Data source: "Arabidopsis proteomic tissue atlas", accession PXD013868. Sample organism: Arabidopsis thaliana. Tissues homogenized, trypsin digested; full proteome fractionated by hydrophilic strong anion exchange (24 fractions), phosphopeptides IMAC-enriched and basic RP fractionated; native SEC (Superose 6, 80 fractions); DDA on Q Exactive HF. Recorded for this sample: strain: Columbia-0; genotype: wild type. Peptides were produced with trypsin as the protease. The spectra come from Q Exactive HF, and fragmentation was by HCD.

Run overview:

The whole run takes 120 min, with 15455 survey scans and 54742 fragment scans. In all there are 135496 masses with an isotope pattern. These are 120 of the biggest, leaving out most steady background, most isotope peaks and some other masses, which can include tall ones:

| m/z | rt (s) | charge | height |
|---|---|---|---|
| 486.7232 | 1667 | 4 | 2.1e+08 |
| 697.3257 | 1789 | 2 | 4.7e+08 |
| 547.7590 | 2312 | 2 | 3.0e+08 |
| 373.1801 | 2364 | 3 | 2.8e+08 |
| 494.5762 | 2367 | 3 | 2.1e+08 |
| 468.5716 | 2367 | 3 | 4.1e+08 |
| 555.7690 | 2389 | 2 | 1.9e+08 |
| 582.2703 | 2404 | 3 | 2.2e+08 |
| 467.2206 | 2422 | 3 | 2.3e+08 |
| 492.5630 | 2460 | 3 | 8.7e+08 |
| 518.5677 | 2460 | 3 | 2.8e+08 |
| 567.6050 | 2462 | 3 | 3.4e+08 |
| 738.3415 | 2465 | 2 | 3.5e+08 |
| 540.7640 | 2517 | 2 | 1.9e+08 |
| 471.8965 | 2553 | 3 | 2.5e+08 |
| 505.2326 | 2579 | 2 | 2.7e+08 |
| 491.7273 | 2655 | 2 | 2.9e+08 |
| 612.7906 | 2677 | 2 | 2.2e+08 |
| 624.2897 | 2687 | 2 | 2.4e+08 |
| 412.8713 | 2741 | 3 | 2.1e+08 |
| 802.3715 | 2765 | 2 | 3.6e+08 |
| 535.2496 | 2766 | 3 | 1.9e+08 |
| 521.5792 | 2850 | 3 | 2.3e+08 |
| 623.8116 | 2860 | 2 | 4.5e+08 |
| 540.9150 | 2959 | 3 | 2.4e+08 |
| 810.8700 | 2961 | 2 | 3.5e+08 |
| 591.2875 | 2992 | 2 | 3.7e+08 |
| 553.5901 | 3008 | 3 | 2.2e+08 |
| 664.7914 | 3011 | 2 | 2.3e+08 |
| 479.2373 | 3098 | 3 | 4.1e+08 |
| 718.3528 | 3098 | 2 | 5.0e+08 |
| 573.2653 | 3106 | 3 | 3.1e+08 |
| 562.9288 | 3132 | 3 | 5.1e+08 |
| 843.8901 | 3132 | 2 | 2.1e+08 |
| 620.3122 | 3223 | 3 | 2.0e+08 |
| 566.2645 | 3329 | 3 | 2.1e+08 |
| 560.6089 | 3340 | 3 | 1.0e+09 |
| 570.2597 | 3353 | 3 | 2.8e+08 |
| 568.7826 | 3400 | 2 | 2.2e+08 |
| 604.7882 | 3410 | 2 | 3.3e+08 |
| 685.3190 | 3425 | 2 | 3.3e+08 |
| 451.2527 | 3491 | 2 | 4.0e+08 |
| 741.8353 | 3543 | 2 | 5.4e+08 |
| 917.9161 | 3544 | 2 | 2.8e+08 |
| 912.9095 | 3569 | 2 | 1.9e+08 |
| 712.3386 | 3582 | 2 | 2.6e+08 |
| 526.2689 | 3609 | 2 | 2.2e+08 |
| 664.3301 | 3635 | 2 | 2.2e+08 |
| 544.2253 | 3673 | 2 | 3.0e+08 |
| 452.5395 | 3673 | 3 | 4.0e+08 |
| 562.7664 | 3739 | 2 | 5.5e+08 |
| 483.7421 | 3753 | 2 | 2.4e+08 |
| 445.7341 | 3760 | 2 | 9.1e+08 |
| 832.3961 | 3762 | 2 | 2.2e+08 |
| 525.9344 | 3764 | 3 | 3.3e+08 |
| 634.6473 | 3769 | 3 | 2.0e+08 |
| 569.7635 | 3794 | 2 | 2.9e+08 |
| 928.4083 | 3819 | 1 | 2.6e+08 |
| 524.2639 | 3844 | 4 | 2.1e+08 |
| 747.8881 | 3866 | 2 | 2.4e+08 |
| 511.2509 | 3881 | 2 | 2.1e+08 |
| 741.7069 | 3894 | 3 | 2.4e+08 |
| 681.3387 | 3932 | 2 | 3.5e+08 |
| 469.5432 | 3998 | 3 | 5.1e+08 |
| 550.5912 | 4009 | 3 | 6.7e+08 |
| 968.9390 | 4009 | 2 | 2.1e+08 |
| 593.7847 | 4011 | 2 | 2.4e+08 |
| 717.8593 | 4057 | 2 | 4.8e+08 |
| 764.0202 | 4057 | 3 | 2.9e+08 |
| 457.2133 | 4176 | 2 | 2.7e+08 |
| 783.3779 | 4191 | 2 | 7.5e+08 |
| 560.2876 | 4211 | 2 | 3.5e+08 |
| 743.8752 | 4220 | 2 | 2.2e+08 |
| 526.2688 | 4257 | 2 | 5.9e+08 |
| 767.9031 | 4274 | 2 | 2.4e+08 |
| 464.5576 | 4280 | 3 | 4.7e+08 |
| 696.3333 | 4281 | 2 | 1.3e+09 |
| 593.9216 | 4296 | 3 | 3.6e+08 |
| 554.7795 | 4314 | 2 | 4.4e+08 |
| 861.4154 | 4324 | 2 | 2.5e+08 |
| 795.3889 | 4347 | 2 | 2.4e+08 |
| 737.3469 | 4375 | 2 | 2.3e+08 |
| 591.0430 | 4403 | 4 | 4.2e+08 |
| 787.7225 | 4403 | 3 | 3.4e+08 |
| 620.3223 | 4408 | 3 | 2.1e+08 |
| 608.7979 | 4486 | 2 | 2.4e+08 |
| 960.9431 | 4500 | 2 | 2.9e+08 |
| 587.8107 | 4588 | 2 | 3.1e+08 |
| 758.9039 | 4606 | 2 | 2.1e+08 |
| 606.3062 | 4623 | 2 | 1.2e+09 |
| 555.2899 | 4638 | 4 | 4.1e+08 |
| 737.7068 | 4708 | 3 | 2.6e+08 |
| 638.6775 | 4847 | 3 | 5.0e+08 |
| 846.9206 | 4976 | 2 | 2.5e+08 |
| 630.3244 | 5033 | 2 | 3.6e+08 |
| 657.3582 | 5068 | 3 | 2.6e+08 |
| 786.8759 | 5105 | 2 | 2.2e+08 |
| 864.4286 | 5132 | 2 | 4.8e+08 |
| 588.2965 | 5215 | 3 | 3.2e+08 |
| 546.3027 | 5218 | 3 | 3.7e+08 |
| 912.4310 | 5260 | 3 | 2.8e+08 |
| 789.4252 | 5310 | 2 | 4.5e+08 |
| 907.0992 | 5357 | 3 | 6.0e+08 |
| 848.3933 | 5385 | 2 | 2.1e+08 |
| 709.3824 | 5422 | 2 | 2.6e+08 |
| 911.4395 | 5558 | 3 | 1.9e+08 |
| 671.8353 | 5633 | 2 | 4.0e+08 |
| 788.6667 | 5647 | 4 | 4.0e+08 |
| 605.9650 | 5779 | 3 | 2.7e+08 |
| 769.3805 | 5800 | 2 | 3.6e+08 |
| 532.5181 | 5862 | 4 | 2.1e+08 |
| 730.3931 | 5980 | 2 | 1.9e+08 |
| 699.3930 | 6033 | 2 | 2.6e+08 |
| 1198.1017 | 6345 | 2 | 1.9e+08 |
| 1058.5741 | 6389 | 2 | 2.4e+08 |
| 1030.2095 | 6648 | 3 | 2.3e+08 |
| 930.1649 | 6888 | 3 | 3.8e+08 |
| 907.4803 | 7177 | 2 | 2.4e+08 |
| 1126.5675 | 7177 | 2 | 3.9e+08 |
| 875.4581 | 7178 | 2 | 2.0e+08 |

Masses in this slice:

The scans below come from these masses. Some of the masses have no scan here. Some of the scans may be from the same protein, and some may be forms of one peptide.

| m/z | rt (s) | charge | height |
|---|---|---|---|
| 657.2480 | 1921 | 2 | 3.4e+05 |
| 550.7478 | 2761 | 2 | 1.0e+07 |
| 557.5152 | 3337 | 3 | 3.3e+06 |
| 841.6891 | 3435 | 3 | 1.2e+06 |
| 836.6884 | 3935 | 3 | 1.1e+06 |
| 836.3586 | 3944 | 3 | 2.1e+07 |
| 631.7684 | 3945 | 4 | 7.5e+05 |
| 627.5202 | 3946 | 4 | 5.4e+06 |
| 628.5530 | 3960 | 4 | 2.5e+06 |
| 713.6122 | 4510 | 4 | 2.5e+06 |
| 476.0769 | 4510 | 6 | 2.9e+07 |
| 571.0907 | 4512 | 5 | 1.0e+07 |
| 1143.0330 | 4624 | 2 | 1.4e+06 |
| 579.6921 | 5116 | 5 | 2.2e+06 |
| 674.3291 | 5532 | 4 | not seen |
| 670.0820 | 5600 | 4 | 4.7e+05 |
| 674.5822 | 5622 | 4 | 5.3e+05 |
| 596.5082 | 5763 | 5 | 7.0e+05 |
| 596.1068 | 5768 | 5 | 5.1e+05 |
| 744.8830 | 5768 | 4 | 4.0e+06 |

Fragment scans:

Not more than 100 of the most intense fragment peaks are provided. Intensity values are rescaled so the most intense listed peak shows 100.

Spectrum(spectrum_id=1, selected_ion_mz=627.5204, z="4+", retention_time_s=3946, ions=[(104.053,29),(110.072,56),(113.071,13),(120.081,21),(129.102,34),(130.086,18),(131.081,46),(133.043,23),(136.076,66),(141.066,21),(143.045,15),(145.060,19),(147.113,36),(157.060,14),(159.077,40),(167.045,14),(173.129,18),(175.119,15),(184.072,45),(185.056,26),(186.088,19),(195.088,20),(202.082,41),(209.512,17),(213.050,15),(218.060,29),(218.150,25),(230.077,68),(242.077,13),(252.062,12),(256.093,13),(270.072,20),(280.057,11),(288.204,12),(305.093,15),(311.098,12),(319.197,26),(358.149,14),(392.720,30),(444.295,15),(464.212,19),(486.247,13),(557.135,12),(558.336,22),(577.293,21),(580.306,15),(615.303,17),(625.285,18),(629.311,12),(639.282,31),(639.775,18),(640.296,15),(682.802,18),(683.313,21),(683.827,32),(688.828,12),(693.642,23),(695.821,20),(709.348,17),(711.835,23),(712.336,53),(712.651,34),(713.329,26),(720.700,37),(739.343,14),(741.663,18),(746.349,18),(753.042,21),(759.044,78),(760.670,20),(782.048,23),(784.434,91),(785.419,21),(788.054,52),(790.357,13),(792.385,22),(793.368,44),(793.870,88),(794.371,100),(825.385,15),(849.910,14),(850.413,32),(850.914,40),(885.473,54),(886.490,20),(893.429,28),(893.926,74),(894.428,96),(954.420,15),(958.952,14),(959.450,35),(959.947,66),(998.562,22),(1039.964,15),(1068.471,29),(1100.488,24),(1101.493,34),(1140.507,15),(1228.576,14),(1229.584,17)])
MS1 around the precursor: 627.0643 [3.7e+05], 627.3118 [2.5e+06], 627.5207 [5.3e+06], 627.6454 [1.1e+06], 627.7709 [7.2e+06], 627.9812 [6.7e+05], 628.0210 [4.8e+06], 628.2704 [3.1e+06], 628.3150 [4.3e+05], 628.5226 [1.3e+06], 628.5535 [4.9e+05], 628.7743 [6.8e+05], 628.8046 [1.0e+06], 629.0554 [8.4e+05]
ID: NDGSGC[Carbamidomethyl]MSIYGHKFEDENFTAK
Reliability: 99%
Protein: Peptidyl-prolyl cis-trans isomerase CYP22 (CYP22, Q9ZVJ4)
Labelled peaks:
M immonium	104.05
H immonium	110.07
F immonium	120.08
y1-H2O	129.10
y1-NH3	130.09
C(cam) immonium	133.04
Y immonium	136.08
y1	147.11
a2	202.08
b2-NH3	213.05
y2	218.15
b2	230.08
b3-NH3	270.07
internal SGC[Carbamidomethyl]	305.09
y3	319.20
internal YGH	358.15
internal YGHK	486.25
y5	580.31
y6	709.35
y12++	711.84
y13++	793.37
y14++	849.91
y15++	893.43
y16++	958.95
y9	1100.49
y10	1228.58
y10 isotope	1229.58

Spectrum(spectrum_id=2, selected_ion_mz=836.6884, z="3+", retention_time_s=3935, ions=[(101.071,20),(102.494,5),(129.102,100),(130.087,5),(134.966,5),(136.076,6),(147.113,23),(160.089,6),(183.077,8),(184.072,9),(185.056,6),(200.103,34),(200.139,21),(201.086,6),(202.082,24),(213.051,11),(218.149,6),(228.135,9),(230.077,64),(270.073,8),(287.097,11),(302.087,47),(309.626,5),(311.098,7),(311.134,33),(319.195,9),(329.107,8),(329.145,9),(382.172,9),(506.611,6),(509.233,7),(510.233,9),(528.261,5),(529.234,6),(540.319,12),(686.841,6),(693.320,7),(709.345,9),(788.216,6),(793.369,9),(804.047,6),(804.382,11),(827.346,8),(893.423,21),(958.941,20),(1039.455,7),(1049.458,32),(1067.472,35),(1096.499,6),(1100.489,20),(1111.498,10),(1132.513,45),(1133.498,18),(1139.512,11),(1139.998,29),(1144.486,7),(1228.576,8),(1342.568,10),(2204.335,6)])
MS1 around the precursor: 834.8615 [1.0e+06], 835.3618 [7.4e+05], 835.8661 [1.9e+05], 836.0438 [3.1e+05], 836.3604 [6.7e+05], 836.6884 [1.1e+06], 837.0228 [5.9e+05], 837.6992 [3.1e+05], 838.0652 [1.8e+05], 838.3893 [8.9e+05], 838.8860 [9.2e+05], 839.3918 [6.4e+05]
ID: NDGSGC[Carbamidomethyl]MSIYGHKFEDENFTAK via the M+1 peak
Reliability: 99%
Protein: Peptidyl-prolyl cis-trans isomerase CYP22 (CYP22, Q9ZVJ4)
Labelled peaks:
y1-H2O	129.10
y1-NH3	130.09
Y immonium	136.08
y1	147.11
y2-H2O	200.14
a2	202.08
b2-NH3	213.05
y2	218.15
b2	230.08
b3-NH3	270.07
b3	287.10
y3	319.20
y6	709.35
y13++	793.37
y15++	893.42
y16++	958.94
y18++	1067.47
y9	1100.49
y20++	1139.51
y10	1228.58

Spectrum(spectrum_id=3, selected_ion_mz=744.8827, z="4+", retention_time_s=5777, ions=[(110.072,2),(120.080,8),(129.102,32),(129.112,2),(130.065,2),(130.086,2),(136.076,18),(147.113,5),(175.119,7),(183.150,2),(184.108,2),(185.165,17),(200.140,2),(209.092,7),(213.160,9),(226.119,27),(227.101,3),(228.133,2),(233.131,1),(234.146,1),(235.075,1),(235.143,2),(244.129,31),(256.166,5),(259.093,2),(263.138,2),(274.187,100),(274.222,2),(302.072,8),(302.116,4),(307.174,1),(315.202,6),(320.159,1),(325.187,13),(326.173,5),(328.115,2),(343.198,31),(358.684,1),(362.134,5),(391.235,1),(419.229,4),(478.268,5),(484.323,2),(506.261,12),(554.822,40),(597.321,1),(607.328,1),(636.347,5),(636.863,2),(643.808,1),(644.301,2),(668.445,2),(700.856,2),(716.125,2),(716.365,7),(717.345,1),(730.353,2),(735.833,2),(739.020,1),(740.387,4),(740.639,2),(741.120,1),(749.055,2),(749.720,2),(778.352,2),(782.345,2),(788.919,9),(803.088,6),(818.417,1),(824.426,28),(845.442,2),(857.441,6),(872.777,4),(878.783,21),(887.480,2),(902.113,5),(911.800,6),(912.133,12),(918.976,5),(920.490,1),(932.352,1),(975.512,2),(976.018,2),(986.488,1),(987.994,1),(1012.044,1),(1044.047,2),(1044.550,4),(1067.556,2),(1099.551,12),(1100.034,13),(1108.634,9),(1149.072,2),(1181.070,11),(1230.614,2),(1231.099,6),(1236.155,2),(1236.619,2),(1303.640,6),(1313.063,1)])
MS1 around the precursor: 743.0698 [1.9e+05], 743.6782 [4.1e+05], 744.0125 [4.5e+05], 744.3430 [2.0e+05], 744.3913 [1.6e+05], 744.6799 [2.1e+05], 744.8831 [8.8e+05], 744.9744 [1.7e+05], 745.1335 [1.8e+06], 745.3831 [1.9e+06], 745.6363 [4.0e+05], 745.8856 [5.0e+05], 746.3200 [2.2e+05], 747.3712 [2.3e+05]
ID: DKVYPEGTHLM[Oxidation]IPWFERPVIYDVR
Reliability: 99%
Protein: Prohibitin-1, mitochondrial (PHB1, O49460)
Labelled peaks:
H immonium	110.07
F immonium	120.08
R immonium	129.11
Y immonium	136.08
y1	175.12
internal VI-CO	185.17
internal VI	213.16
b2-H2O	226.12
b2-NH3	227.10
internal VY-CO	235.14
b2	244.13
internal VY	263.14
y2	274.19
a3	315.20
b3-H2O	325.19
b3-NH3	326.17
b3	343.20
internal KVY	391.24
a4	478.27
b4	506.26
b11++	644.30
b12++	700.86
y23++++	716.13
y11++	740.39
p-NH3++++	740.64
y18+++	749.06
y12++	788.92
y20+++	824.43
y21+++	878.78
y22+++	911.80
y22+++ isotope	912.13
y14++	918.98
y15++	975.51
y15++ isotope	976.02
y16-CH4SO++	1012.04
y16++	1044.05
y16++ isotope	1044.55
y20++	1236.16

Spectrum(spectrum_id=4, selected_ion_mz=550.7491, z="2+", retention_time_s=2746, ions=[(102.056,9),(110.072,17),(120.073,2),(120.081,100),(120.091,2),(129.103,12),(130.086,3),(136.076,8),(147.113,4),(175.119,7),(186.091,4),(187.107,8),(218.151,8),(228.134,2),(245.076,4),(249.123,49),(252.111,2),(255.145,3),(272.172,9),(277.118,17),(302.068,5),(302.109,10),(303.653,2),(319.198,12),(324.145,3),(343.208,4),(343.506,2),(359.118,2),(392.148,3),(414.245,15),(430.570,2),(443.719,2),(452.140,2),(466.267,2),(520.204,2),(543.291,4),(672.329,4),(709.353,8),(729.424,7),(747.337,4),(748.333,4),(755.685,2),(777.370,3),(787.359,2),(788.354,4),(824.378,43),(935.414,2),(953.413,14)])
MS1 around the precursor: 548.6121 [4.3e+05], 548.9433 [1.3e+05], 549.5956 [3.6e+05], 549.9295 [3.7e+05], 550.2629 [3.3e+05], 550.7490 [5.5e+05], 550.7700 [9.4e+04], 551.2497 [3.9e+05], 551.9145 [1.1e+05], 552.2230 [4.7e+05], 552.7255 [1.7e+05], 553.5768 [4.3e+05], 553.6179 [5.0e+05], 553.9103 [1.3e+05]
Relative to scan 1, the neutral mass is about 1406.57 Da lighter. Shared peaks include that scan's y1, y2, y3 and y6.
ID: FEDENFTAK
Reliability: 99%
Protein: Peptidyl-prolyl cis-trans isomerase CYP22 (CYP22, Q9ZVJ4)
Labelled peaks:
E immonium	102.06
F immonium	120.08
y1-H2O	129.10
y1-NH3	130.09
y1	147.11
y2	218.15
internal ED	245.08
a2	249.12
b2	277.12
y3	319.20
internal DEN	359.12
b3	392.15
y4	466.27
y6	709.35
y7	824.38
y8-H2O	935.41
y8	953.41

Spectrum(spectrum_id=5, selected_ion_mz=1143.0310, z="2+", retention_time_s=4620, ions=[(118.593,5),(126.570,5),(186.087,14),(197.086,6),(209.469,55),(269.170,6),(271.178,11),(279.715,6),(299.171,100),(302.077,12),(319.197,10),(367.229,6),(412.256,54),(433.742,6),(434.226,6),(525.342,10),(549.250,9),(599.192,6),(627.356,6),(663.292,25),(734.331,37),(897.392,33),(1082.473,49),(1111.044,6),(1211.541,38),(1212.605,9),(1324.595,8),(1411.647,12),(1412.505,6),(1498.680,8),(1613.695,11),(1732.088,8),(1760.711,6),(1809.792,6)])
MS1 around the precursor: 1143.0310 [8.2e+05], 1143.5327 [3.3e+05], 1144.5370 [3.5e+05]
ID: NALLLM[Oxidation]DSSLEGQYANDDATK
Reliability: 99%
Protein: Serine/threonine-protein kinase BSK2 (BSK2, Q9LS26)
Labelled peaks:
b2	186.09
a3	271.18
b3	299.17
y3	319.20
b4	412.26
y4	434.23
b5	525.34
y5	549.25
y6	663.29
y7	734.33
y8	897.39
y10	1082.47
y12	1324.60
y13	1411.65
y14	1498.68
y15	1613.70
y16	1760.71

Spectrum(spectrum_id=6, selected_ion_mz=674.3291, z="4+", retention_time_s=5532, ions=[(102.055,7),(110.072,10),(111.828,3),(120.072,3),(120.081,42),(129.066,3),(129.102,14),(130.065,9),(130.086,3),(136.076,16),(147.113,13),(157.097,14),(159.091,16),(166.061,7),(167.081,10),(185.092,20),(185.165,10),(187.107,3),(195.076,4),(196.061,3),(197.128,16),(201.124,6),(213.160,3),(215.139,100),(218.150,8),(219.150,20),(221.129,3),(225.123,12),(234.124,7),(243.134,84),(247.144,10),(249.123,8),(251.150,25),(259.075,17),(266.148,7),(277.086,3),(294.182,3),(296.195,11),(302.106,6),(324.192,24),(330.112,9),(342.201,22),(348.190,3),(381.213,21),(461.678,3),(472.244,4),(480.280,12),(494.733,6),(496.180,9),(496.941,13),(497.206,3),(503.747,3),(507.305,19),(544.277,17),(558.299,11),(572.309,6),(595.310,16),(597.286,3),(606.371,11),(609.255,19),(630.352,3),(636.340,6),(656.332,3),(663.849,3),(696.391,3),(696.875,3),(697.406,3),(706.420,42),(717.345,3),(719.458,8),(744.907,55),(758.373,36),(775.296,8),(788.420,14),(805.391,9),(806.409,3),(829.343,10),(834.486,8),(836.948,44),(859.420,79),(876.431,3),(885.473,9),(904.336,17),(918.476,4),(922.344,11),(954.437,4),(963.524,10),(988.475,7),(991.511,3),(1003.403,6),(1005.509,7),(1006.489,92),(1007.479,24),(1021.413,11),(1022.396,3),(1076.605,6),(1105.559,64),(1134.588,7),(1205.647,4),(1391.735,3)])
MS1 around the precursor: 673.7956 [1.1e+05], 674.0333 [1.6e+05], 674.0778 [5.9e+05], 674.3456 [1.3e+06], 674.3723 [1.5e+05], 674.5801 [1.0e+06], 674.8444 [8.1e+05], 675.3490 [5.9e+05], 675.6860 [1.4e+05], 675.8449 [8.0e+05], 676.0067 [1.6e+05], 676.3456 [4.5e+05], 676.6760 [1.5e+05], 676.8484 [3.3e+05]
ID: EM[Oxidation]ASDKDEVPSPSVEIEDIVGFRK via the M+1 peak
Reliability: 99%
Protein: Insulin-degrading enzyme-like 1, peroxisomal (PXM16, O22941)
Labelled peaks:
a1	102.06
F immonium	120.08
y1-H2O	129.10
y1-NH3	130.09
y1	147.11
b2-H2O	259.08
b2	277.09
internal VEI-H2O	324.19
b3-H2O	330.11
internal VEI	342.20
internal VPSP	381.21
b8++	461.68
y13+++	496.94
y4	507.31
y15+++	558.30
internal PSPSVE	597.29
y5	606.37
y12++	696.39
y6	719.46
y13++	744.91
b7-H2O	775.30
y14++	788.42
y22+++	806.41
y7	834.49
y15++	836.95
b8-H2O	904.34
b8	922.34
y8	963.52
b9-H2O	1003.40
b9	1021.41
y9	1076.61
y10	1205.65
y12	1391.74

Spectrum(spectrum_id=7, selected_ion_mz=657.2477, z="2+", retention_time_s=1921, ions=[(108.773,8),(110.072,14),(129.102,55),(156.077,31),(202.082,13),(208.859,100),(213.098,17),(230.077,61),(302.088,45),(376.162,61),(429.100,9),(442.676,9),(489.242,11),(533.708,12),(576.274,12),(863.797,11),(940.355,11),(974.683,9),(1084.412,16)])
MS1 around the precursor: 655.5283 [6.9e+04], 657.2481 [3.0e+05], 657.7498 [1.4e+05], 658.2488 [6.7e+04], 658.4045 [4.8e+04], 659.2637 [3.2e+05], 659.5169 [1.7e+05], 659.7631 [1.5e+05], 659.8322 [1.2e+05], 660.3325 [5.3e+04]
ID: NDGSGC[Carbamidomethyl]M[Oxidation]SIYGH
Reliability: 99%
Protein: Peptidyl-prolyl cis-trans isomerase CYP22 (CYP22, Q9ZVJ4)
Labelled peaks:
H immonium	110.07
y1	156.08
a2	202.08
y2	213.10
b2	230.08
y3	376.16
y4	489.24
y10-H2O++	533.71
y5	576.27
y8	940.36
y10	1084.41

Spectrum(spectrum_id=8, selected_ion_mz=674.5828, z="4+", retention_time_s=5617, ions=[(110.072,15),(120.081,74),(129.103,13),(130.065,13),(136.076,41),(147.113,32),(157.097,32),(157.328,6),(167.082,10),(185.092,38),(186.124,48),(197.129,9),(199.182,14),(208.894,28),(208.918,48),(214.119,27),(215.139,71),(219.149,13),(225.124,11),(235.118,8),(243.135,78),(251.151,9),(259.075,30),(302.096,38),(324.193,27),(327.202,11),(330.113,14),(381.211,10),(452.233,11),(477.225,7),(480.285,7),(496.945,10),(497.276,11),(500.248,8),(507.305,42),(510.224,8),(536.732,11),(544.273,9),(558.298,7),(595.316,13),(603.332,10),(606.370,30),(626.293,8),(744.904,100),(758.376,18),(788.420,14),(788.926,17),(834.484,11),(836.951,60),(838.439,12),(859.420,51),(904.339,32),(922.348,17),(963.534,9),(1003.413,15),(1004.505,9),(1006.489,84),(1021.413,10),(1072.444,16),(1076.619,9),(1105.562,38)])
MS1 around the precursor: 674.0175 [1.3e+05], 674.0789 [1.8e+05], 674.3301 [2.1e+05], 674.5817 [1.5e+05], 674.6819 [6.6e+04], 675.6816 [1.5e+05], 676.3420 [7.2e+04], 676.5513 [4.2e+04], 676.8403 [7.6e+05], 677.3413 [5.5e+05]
ID: EM[Oxidation]ASDKDEVPSPSVEIEDIVGFRK via the M+2 peak
Reliability: 90%
Protein: Insulin-degrading enzyme-like 1, peroxisomal (PXM16, O22941)
Labelled peaks:
F immonium	120.08
y1-H2O	129.10
y1	147.11
b2-H2O	259.08
b3-H2O	330.11
internal VPSP	381.21
y13+++	496.95
y13+++ isotope	497.28
y4	507.31
y15+++	558.30
y10++	603.33
y5	606.37
y13++	744.90
y14++	788.42
y14++ isotope	788.93
y7	834.48
y15++	836.95
b8-H2O	904.34
b8	922.35
y8	963.53
b9-H2O	1003.41
b9	1021.41
y9	1076.62

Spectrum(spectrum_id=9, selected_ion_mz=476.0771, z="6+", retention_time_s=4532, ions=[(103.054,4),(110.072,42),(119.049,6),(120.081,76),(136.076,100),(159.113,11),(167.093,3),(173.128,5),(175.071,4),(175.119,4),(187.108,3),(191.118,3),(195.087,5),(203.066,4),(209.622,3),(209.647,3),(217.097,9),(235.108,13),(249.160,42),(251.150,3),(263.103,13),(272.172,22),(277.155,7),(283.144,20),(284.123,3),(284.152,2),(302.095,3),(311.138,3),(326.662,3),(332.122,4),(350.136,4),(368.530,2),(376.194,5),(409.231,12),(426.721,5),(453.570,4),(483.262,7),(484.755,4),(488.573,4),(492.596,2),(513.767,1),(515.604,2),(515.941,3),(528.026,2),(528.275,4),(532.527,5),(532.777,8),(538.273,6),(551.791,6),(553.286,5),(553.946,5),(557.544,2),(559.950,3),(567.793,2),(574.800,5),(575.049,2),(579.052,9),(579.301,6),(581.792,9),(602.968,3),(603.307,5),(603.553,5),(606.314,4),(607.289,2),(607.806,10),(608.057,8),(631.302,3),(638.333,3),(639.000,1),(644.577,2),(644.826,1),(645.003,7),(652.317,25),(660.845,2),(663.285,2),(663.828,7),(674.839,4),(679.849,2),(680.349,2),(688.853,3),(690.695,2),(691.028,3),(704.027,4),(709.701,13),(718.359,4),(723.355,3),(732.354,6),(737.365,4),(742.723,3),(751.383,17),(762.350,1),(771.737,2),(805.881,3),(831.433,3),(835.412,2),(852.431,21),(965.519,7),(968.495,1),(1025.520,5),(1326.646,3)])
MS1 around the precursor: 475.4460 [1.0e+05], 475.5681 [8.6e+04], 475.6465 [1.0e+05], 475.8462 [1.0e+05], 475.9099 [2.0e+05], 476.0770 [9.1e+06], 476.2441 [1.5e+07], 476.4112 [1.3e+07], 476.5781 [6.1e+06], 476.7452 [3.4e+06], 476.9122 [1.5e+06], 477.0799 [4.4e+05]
ID: LYFDSVGHYSRPDVLHLTVNEHPR
Reliability: 99%
Protein: Nitrilase 1 (NIT1, P32961)
Labelled peaks:
H immonium	110.07
F immonium	120.08
Y immonium	136.08
internal SV-CO	159.11
internal GH-CO	167.09
internal DS-CO	175.07
y1	175.12
internal SV	187.11
internal GH	195.09
internal DS	203.07
internal FD-CO	235.11
a2	249.16
internal LH	251.15
internal FD	263.10
y2	272.17
b2	277.16
internal YF-CO	283.14
internal YF	311.14
y5++	326.66
internal FDS-H2O	332.12
internal FDS	350.14
y6++	376.19
y3	409.23
y7++	426.72
y8++	483.26
y4	538.27
y9++	551.79
y16+++	645.00
y5	652.32
y17+++	690.70
y17+++ isotope	691.03
y18+++	709.70
y19+++	742.72
y6	751.38
y20+++	771.74
y7-NH3	835.41
y7	852.43
y8	965.52

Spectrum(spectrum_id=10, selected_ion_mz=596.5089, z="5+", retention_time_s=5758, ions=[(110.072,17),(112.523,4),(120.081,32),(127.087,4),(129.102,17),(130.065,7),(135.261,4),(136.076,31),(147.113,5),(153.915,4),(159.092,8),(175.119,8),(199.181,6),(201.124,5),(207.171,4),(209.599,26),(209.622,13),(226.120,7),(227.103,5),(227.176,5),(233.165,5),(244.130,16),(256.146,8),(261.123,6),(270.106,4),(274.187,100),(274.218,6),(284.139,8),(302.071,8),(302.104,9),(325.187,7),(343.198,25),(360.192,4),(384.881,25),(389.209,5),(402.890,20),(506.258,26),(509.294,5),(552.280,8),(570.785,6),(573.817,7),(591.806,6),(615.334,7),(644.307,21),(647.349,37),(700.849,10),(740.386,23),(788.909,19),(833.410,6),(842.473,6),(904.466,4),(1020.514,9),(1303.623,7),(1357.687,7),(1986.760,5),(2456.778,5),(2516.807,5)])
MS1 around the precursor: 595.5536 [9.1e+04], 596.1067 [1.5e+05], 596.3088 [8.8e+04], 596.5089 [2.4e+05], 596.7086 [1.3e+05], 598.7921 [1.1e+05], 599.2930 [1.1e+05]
ID: DKVYPEGTHLM[Oxidation]IPWFERPVIYDVR via the M+2 peak
Reliability: 99%
Protein: Prohibitin-1, mitochondrial (PHB1, O49460)
Labelled peaks:
H immonium	110.07
F immonium	120.08
Y immonium	136.08
W immonium	159.09
y1	175.12
b2-H2O	226.12
b2-NH3	227.10
b2	244.13
internal PW-CO	256.15
internal YP	261.12
y2	274.19
internal PW	284.14
b3-H2O	325.19
b3	343.20
internal VYP	360.19
y3	389.21
b4	506.26
y8++	509.29
y4	552.28
b10++	570.79
y9++	573.82
b11++	644.31
y10++	647.35
b12++	700.85
y11++	740.39
y12++	788.91
b14-H2O++	833.41

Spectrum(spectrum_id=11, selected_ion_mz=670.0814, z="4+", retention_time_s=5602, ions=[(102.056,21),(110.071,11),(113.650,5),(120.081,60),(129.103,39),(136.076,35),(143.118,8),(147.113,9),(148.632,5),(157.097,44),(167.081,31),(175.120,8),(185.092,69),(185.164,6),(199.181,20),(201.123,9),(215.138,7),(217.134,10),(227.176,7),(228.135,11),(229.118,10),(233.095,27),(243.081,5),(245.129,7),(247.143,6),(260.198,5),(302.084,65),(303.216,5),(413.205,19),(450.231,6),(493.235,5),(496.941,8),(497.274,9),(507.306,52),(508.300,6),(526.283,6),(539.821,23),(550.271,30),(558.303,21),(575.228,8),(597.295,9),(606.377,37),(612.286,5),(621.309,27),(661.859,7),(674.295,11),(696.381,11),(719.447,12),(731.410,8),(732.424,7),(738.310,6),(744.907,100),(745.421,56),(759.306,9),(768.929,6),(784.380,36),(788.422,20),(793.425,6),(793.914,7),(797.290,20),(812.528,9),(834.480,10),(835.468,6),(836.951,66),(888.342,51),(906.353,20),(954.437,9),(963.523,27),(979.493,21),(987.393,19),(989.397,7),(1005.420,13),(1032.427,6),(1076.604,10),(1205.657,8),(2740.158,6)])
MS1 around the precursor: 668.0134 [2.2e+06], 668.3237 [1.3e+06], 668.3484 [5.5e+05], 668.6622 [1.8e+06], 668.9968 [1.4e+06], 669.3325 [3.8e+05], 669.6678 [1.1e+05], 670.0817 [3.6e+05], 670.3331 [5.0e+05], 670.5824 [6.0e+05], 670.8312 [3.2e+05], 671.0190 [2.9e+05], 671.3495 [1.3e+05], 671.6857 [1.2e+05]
ID: EMASDKDEVPSPSVEIEDIVGFRK
Reliability: 99%
Protein: Insulin-degrading enzyme-like 1, peroxisomal (PXM16, O22941)
Labelled peaks:
a1	102.06
F immonium	120.08
y1-H2O	129.10
y1	147.11
internal VG	157.10
internal PS-H2O	167.08
internal PS	185.09
internal EV-CO	201.12
y3-NH3++	217.13
internal EV	229.12
a2	233.10
b2-H2O	243.08
y2	303.22
internal EVPS	413.21
y13+++	496.94
y13+++ isotope	497.27
y4	507.31
y15+++	558.30
y5	606.38
y12++	696.38
y13++	744.91
b7-H2O	759.31
y14++	788.42
y7	834.48
y15++	836.95
b8-H2O	888.34
b8	906.35
y8	963.52
b9	1005.42
y9	1076.60
y10	1205.66

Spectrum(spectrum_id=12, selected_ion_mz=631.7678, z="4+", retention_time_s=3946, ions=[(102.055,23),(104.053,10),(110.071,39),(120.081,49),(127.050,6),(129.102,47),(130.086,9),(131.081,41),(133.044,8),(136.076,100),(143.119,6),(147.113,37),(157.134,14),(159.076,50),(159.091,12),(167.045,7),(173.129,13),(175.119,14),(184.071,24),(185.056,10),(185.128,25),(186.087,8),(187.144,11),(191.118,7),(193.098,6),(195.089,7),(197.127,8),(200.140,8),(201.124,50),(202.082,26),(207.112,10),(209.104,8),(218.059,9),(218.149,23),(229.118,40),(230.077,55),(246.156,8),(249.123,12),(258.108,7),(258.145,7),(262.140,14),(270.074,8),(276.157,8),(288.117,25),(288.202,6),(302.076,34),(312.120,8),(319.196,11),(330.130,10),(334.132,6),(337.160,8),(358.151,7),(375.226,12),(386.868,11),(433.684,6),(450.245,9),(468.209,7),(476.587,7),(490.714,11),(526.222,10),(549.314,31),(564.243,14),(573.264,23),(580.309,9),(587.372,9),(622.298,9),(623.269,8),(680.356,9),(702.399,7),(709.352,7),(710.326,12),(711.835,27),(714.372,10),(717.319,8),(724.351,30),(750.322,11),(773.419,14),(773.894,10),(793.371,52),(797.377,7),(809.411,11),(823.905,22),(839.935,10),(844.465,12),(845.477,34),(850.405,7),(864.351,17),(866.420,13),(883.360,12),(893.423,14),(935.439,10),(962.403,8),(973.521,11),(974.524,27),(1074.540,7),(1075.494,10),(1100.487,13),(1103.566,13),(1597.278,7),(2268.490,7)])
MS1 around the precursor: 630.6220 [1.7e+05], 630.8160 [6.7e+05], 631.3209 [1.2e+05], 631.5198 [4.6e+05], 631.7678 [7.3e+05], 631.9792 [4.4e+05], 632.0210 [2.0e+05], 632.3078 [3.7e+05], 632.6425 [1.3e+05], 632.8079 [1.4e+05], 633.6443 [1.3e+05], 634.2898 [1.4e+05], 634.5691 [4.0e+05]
ID: NDGSGC[Carbamidomethyl]M[Oxidation]SIYGHKFEDENFTAK via the M+1 peak
Reliability: 98%
Protein: Peptidyl-prolyl cis-trans isomerase CYP22 (CYP22, Q9ZVJ4)
Labelled peaks:
E immonium	102.06
M immonium	104.05
H immonium	110.07
F immonium	120.08
y1-H2O	129.10
y1-NH3	130.09
C(cam) immonium	133.04
Y immonium	136.08
y1	147.11
y2-H2O	200.14
y2-NH3	201.12
a2	202.08
y2	218.15
b2	230.08
b3-NH3	270.07
y3	319.20
internal YGH	358.15
y8-H2O++	468.21
y5	580.31
y6	709.35
y12++	711.84
y18+++	717.32
y13++	793.37
y15++	893.42
y9	1100.49

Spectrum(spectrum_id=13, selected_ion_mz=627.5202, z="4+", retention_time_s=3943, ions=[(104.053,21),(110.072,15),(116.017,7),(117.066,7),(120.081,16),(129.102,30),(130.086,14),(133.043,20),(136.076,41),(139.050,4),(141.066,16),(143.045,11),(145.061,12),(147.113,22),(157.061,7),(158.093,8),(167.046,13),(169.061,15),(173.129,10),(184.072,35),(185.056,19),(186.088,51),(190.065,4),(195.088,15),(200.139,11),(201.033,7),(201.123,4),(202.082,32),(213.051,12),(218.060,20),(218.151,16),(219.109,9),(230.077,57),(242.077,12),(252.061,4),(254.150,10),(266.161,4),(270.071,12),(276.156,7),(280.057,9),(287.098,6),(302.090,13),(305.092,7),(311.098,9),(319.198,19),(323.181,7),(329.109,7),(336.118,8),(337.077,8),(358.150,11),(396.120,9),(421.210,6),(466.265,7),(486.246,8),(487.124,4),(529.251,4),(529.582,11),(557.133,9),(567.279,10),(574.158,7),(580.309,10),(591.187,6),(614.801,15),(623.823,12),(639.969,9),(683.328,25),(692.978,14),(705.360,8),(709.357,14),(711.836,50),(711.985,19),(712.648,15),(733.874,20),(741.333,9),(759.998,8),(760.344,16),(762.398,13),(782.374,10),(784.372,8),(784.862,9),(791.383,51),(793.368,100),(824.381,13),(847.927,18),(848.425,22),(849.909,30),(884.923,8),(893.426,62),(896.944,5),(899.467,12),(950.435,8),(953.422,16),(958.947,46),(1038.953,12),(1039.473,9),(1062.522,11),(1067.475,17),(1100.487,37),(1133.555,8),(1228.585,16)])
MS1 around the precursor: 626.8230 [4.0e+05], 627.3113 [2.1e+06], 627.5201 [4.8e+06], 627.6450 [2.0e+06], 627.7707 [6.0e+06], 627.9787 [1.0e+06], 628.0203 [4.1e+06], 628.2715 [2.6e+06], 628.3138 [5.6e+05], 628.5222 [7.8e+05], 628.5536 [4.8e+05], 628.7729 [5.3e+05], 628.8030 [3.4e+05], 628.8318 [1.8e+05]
Same precursor as scan 1 and at about the same time. Recurring here: scan 1's y6, y9, y10, y12++, y13++, y14++, y15++ and y16++.
ID: NDGSGC[Carbamidomethyl]MSIYGHKFEDENFTAK
Reliability: 99%
Protein: Peptidyl-prolyl cis-trans isomerase CYP22 (CYP22, Q9ZVJ4)
Labelled peaks:
M immonium	104.05
H immonium	110.07
internal GS-CO	117.07
F immonium	120.08
y1-H2O	129.10
y1-NH3	130.09
C(cam) immonium	133.04
Y immonium	136.08
internal GS	145.06
y1	147.11
internal GC[Carbamidomethyl]-CO	190.07
internal GH	195.09
y2-H2O	200.14
y2-NH3	201.12
a2	202.08
b2-NH3	213.05
internal GC[Carbamidomethyl]	218.06
y2	218.15
b2	230.08
internal HK	266.16
b3-NH3	270.07
b3	287.10
internal SGC[Carbamidomethyl]	305.09
y3	319.20
internal GHK	323.18
internal YGH	358.15
internal SIYG	421.21
y4	466.27
internal YGHK	486.25
y13+++	529.25
b6-NH3	574.16
y5	580.31
b6	591.19
y10++	614.80
y11++	683.33
y17+++	692.98
y6	709.36
y12++	711.84
y18+++	711.99
y20+++	760.00
y13-H2O++	784.37
y13-NH3++	784.86
y13++	793.37
y7	824.38
y14++	849.91
y15-NH3++	884.92
y15++	893.43
y16-NH3++	950.44
y8	953.42
y16++	958.95
y17++	1038.95
y18++	1067.48
y9	1100.49
y10	1228.59

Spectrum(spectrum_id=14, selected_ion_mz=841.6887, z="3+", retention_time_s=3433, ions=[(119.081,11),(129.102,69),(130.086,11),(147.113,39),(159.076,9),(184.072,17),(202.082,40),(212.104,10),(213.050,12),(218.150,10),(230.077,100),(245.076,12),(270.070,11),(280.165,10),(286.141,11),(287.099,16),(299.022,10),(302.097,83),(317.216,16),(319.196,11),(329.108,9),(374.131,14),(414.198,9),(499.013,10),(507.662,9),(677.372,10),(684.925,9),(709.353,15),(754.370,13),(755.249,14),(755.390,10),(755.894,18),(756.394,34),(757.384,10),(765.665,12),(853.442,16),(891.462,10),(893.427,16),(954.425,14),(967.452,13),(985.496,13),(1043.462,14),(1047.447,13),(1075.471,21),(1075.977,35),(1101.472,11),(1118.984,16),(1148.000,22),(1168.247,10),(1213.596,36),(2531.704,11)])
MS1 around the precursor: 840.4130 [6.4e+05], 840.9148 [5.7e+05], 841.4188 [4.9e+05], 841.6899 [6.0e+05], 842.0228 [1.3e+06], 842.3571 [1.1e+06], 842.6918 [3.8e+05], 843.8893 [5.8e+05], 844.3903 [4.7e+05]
Relative to scan 1, the neutral mass is about 15.99 Da heavier. The peaks in common include scan 1's b2, y1, y2, y3, y6 and y15++.
ID: NDGSGC[Carbamidomethyl]M[Oxidation]SIYGHKFEDENFTAK
Reliability: 90%
Protein: Peptidyl-prolyl cis-trans isomerase CYP22 (CYP22, Q9ZVJ4)
Labelled peaks:
y1-H2O	129.10
y1-NH3	130.09
y1	147.11
a2	202.08
b2-NH3	213.05
y2	218.15
b2	230.08
b3-NH3	270.07
b3	287.10
y3	319.20
b4	374.13
y6	709.35
y15++	893.43
y18++	1075.47
y18++ isotope	1075.98
y19++	1118.98

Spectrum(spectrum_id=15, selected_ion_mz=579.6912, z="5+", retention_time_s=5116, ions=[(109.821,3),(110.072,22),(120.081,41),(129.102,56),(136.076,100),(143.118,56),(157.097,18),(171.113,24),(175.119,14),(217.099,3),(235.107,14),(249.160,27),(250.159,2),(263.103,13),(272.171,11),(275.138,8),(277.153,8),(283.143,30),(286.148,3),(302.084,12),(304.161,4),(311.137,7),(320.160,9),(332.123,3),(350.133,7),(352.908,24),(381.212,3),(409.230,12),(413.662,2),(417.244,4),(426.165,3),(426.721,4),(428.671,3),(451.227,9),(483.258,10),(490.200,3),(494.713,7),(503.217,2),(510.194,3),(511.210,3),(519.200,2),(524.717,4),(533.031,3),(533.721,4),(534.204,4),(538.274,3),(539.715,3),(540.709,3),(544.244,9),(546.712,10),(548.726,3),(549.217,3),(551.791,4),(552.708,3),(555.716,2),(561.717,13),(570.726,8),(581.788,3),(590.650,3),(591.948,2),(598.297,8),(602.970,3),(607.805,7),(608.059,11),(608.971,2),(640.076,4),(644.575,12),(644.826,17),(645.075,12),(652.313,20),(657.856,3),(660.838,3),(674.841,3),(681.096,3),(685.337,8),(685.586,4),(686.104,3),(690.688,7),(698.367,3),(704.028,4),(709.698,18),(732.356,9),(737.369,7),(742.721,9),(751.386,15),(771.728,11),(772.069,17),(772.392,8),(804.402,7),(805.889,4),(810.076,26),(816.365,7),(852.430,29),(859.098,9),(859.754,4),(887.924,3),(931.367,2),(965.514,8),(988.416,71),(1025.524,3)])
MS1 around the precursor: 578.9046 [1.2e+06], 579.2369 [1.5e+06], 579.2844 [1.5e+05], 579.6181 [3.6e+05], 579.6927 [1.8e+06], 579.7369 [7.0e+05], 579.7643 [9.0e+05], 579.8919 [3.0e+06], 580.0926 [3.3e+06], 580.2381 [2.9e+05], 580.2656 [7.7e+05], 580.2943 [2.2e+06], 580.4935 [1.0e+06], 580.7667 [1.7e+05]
Relative to scan 9, the neutral mass is about 43.00 Da heavier. Recurring here: that scan's y7++, y8, y8++, y9++, y17+++, y18+++, y19+++ and y20+++. Shifted by that mass: that scan's b2 to 320.16.
ID: [Carbamyl]-LYFDSVGHYSRPDVLHLTVNEHPR
Reliability: 80%
Other contenders: none of these [20%]
Protein: Nitrilase 1 (NIT1, P32961), if the peptide is right
Labelled peaks:
H immonium	110.07
F immonium	120.08
a1	129.10
Y immonium	136.08
b1	157.10
y1	175.12
internal FD-CO	235.11
internal FD	263.10
y2	272.17
internal YF-CO	283.14
internal YF	311.14
b2	320.16
internal FDS-H2O	332.12
internal FDS	350.13
y3	409.23
internal YFD	426.17
y7++	426.72
y8++	483.26
y4	538.27
y9++	551.79
y15+++	590.65
b15+++	598.30
y5	652.31
y17+++	690.69
y18+++	709.70
y19+++	742.72
y6	751.39
y20+++	771.73
y20+++ isotope	772.07
y21+++	810.08
y7	852.43
y22+++	859.10
b15-H2O++	887.92
y8	965.51

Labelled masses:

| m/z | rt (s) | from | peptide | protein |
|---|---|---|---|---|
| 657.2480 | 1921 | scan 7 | NDGSGC[Carbamidomethyl]M[Oxidation]SIYGH | CYP22 |
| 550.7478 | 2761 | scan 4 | FEDENFTAK | CYP22 |
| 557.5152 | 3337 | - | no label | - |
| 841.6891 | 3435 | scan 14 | NDGSGC[Carbamidomethyl]M[Oxidation]SIYGHKFEDENFTAK | CYP22 |
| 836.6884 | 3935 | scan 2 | NDGSGC[Carbamidomethyl]MSIYGHKFEDENFTAK via the M+1 peak | CYP22 |
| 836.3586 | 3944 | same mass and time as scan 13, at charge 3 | NDGSGC[Carbamidomethyl]MSIYGHKFEDENFTAK | CYP22 |
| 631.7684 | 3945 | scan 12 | NDGSGC[Carbamidomethyl]M[Oxidation]SIYGHKFEDENFTAK via the M+1 peak | CYP22 |
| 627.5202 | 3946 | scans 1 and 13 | NDGSGC[Carbamidomethyl]MSIYGHKFEDENFTAK | CYP22 |
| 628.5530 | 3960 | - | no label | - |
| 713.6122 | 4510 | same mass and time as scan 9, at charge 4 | LYFDSVGHYSRPDVLHLTVNEHPR | NIT1 |
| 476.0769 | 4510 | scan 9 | LYFDSVGHYSRPDVLHLTVNEHPR | NIT1 |
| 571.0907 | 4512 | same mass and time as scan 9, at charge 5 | LYFDSVGHYSRPDVLHLTVNEHPR | NIT1 |
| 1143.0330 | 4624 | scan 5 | NALLLM[Oxidation]DSSLEGQYANDDATK | BSK2 |
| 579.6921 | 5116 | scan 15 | [Carbamyl]-LYFDSVGHYSRPDVLHLTVNEHPR (uncertain) | NIT1, if the peptide is right |
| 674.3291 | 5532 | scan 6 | EM[Oxidation]ASDKDEVPSPSVEIEDIVGFRK via the M+1 peak | PXM16 |
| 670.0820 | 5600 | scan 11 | EMASDKDEVPSPSVEIEDIVGFRK | PXM16 |
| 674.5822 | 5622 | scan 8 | EM[Oxidation]ASDKDEVPSPSVEIEDIVGFRK via the M+2 peak | PXM16 |
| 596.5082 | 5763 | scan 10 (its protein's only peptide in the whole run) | DKVYPEGTHLM[Oxidation]IPWFERPVIYDVR via the M+2 peak | PHB1 (rests on one peptide) |
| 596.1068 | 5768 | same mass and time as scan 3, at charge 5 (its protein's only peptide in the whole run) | DKVYPEGTHLM[Oxidation]IPWFERPVIYDVR | PHB1 (rests on one peptide) |
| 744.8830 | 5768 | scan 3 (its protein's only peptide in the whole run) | DKVYPEGTHLM[Oxidation]IPWFERPVIYDVR | PHB1 (rests on one peptide) |

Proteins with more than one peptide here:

- Scans 1, 2, 4, 7, 12, 13 and 14: 3 peptides of Peptidyl-prolyl cis-trans isomerase CYP22 (CYP22, Q9ZVJ4). These scans cover residues 103-124 of its 199 residues.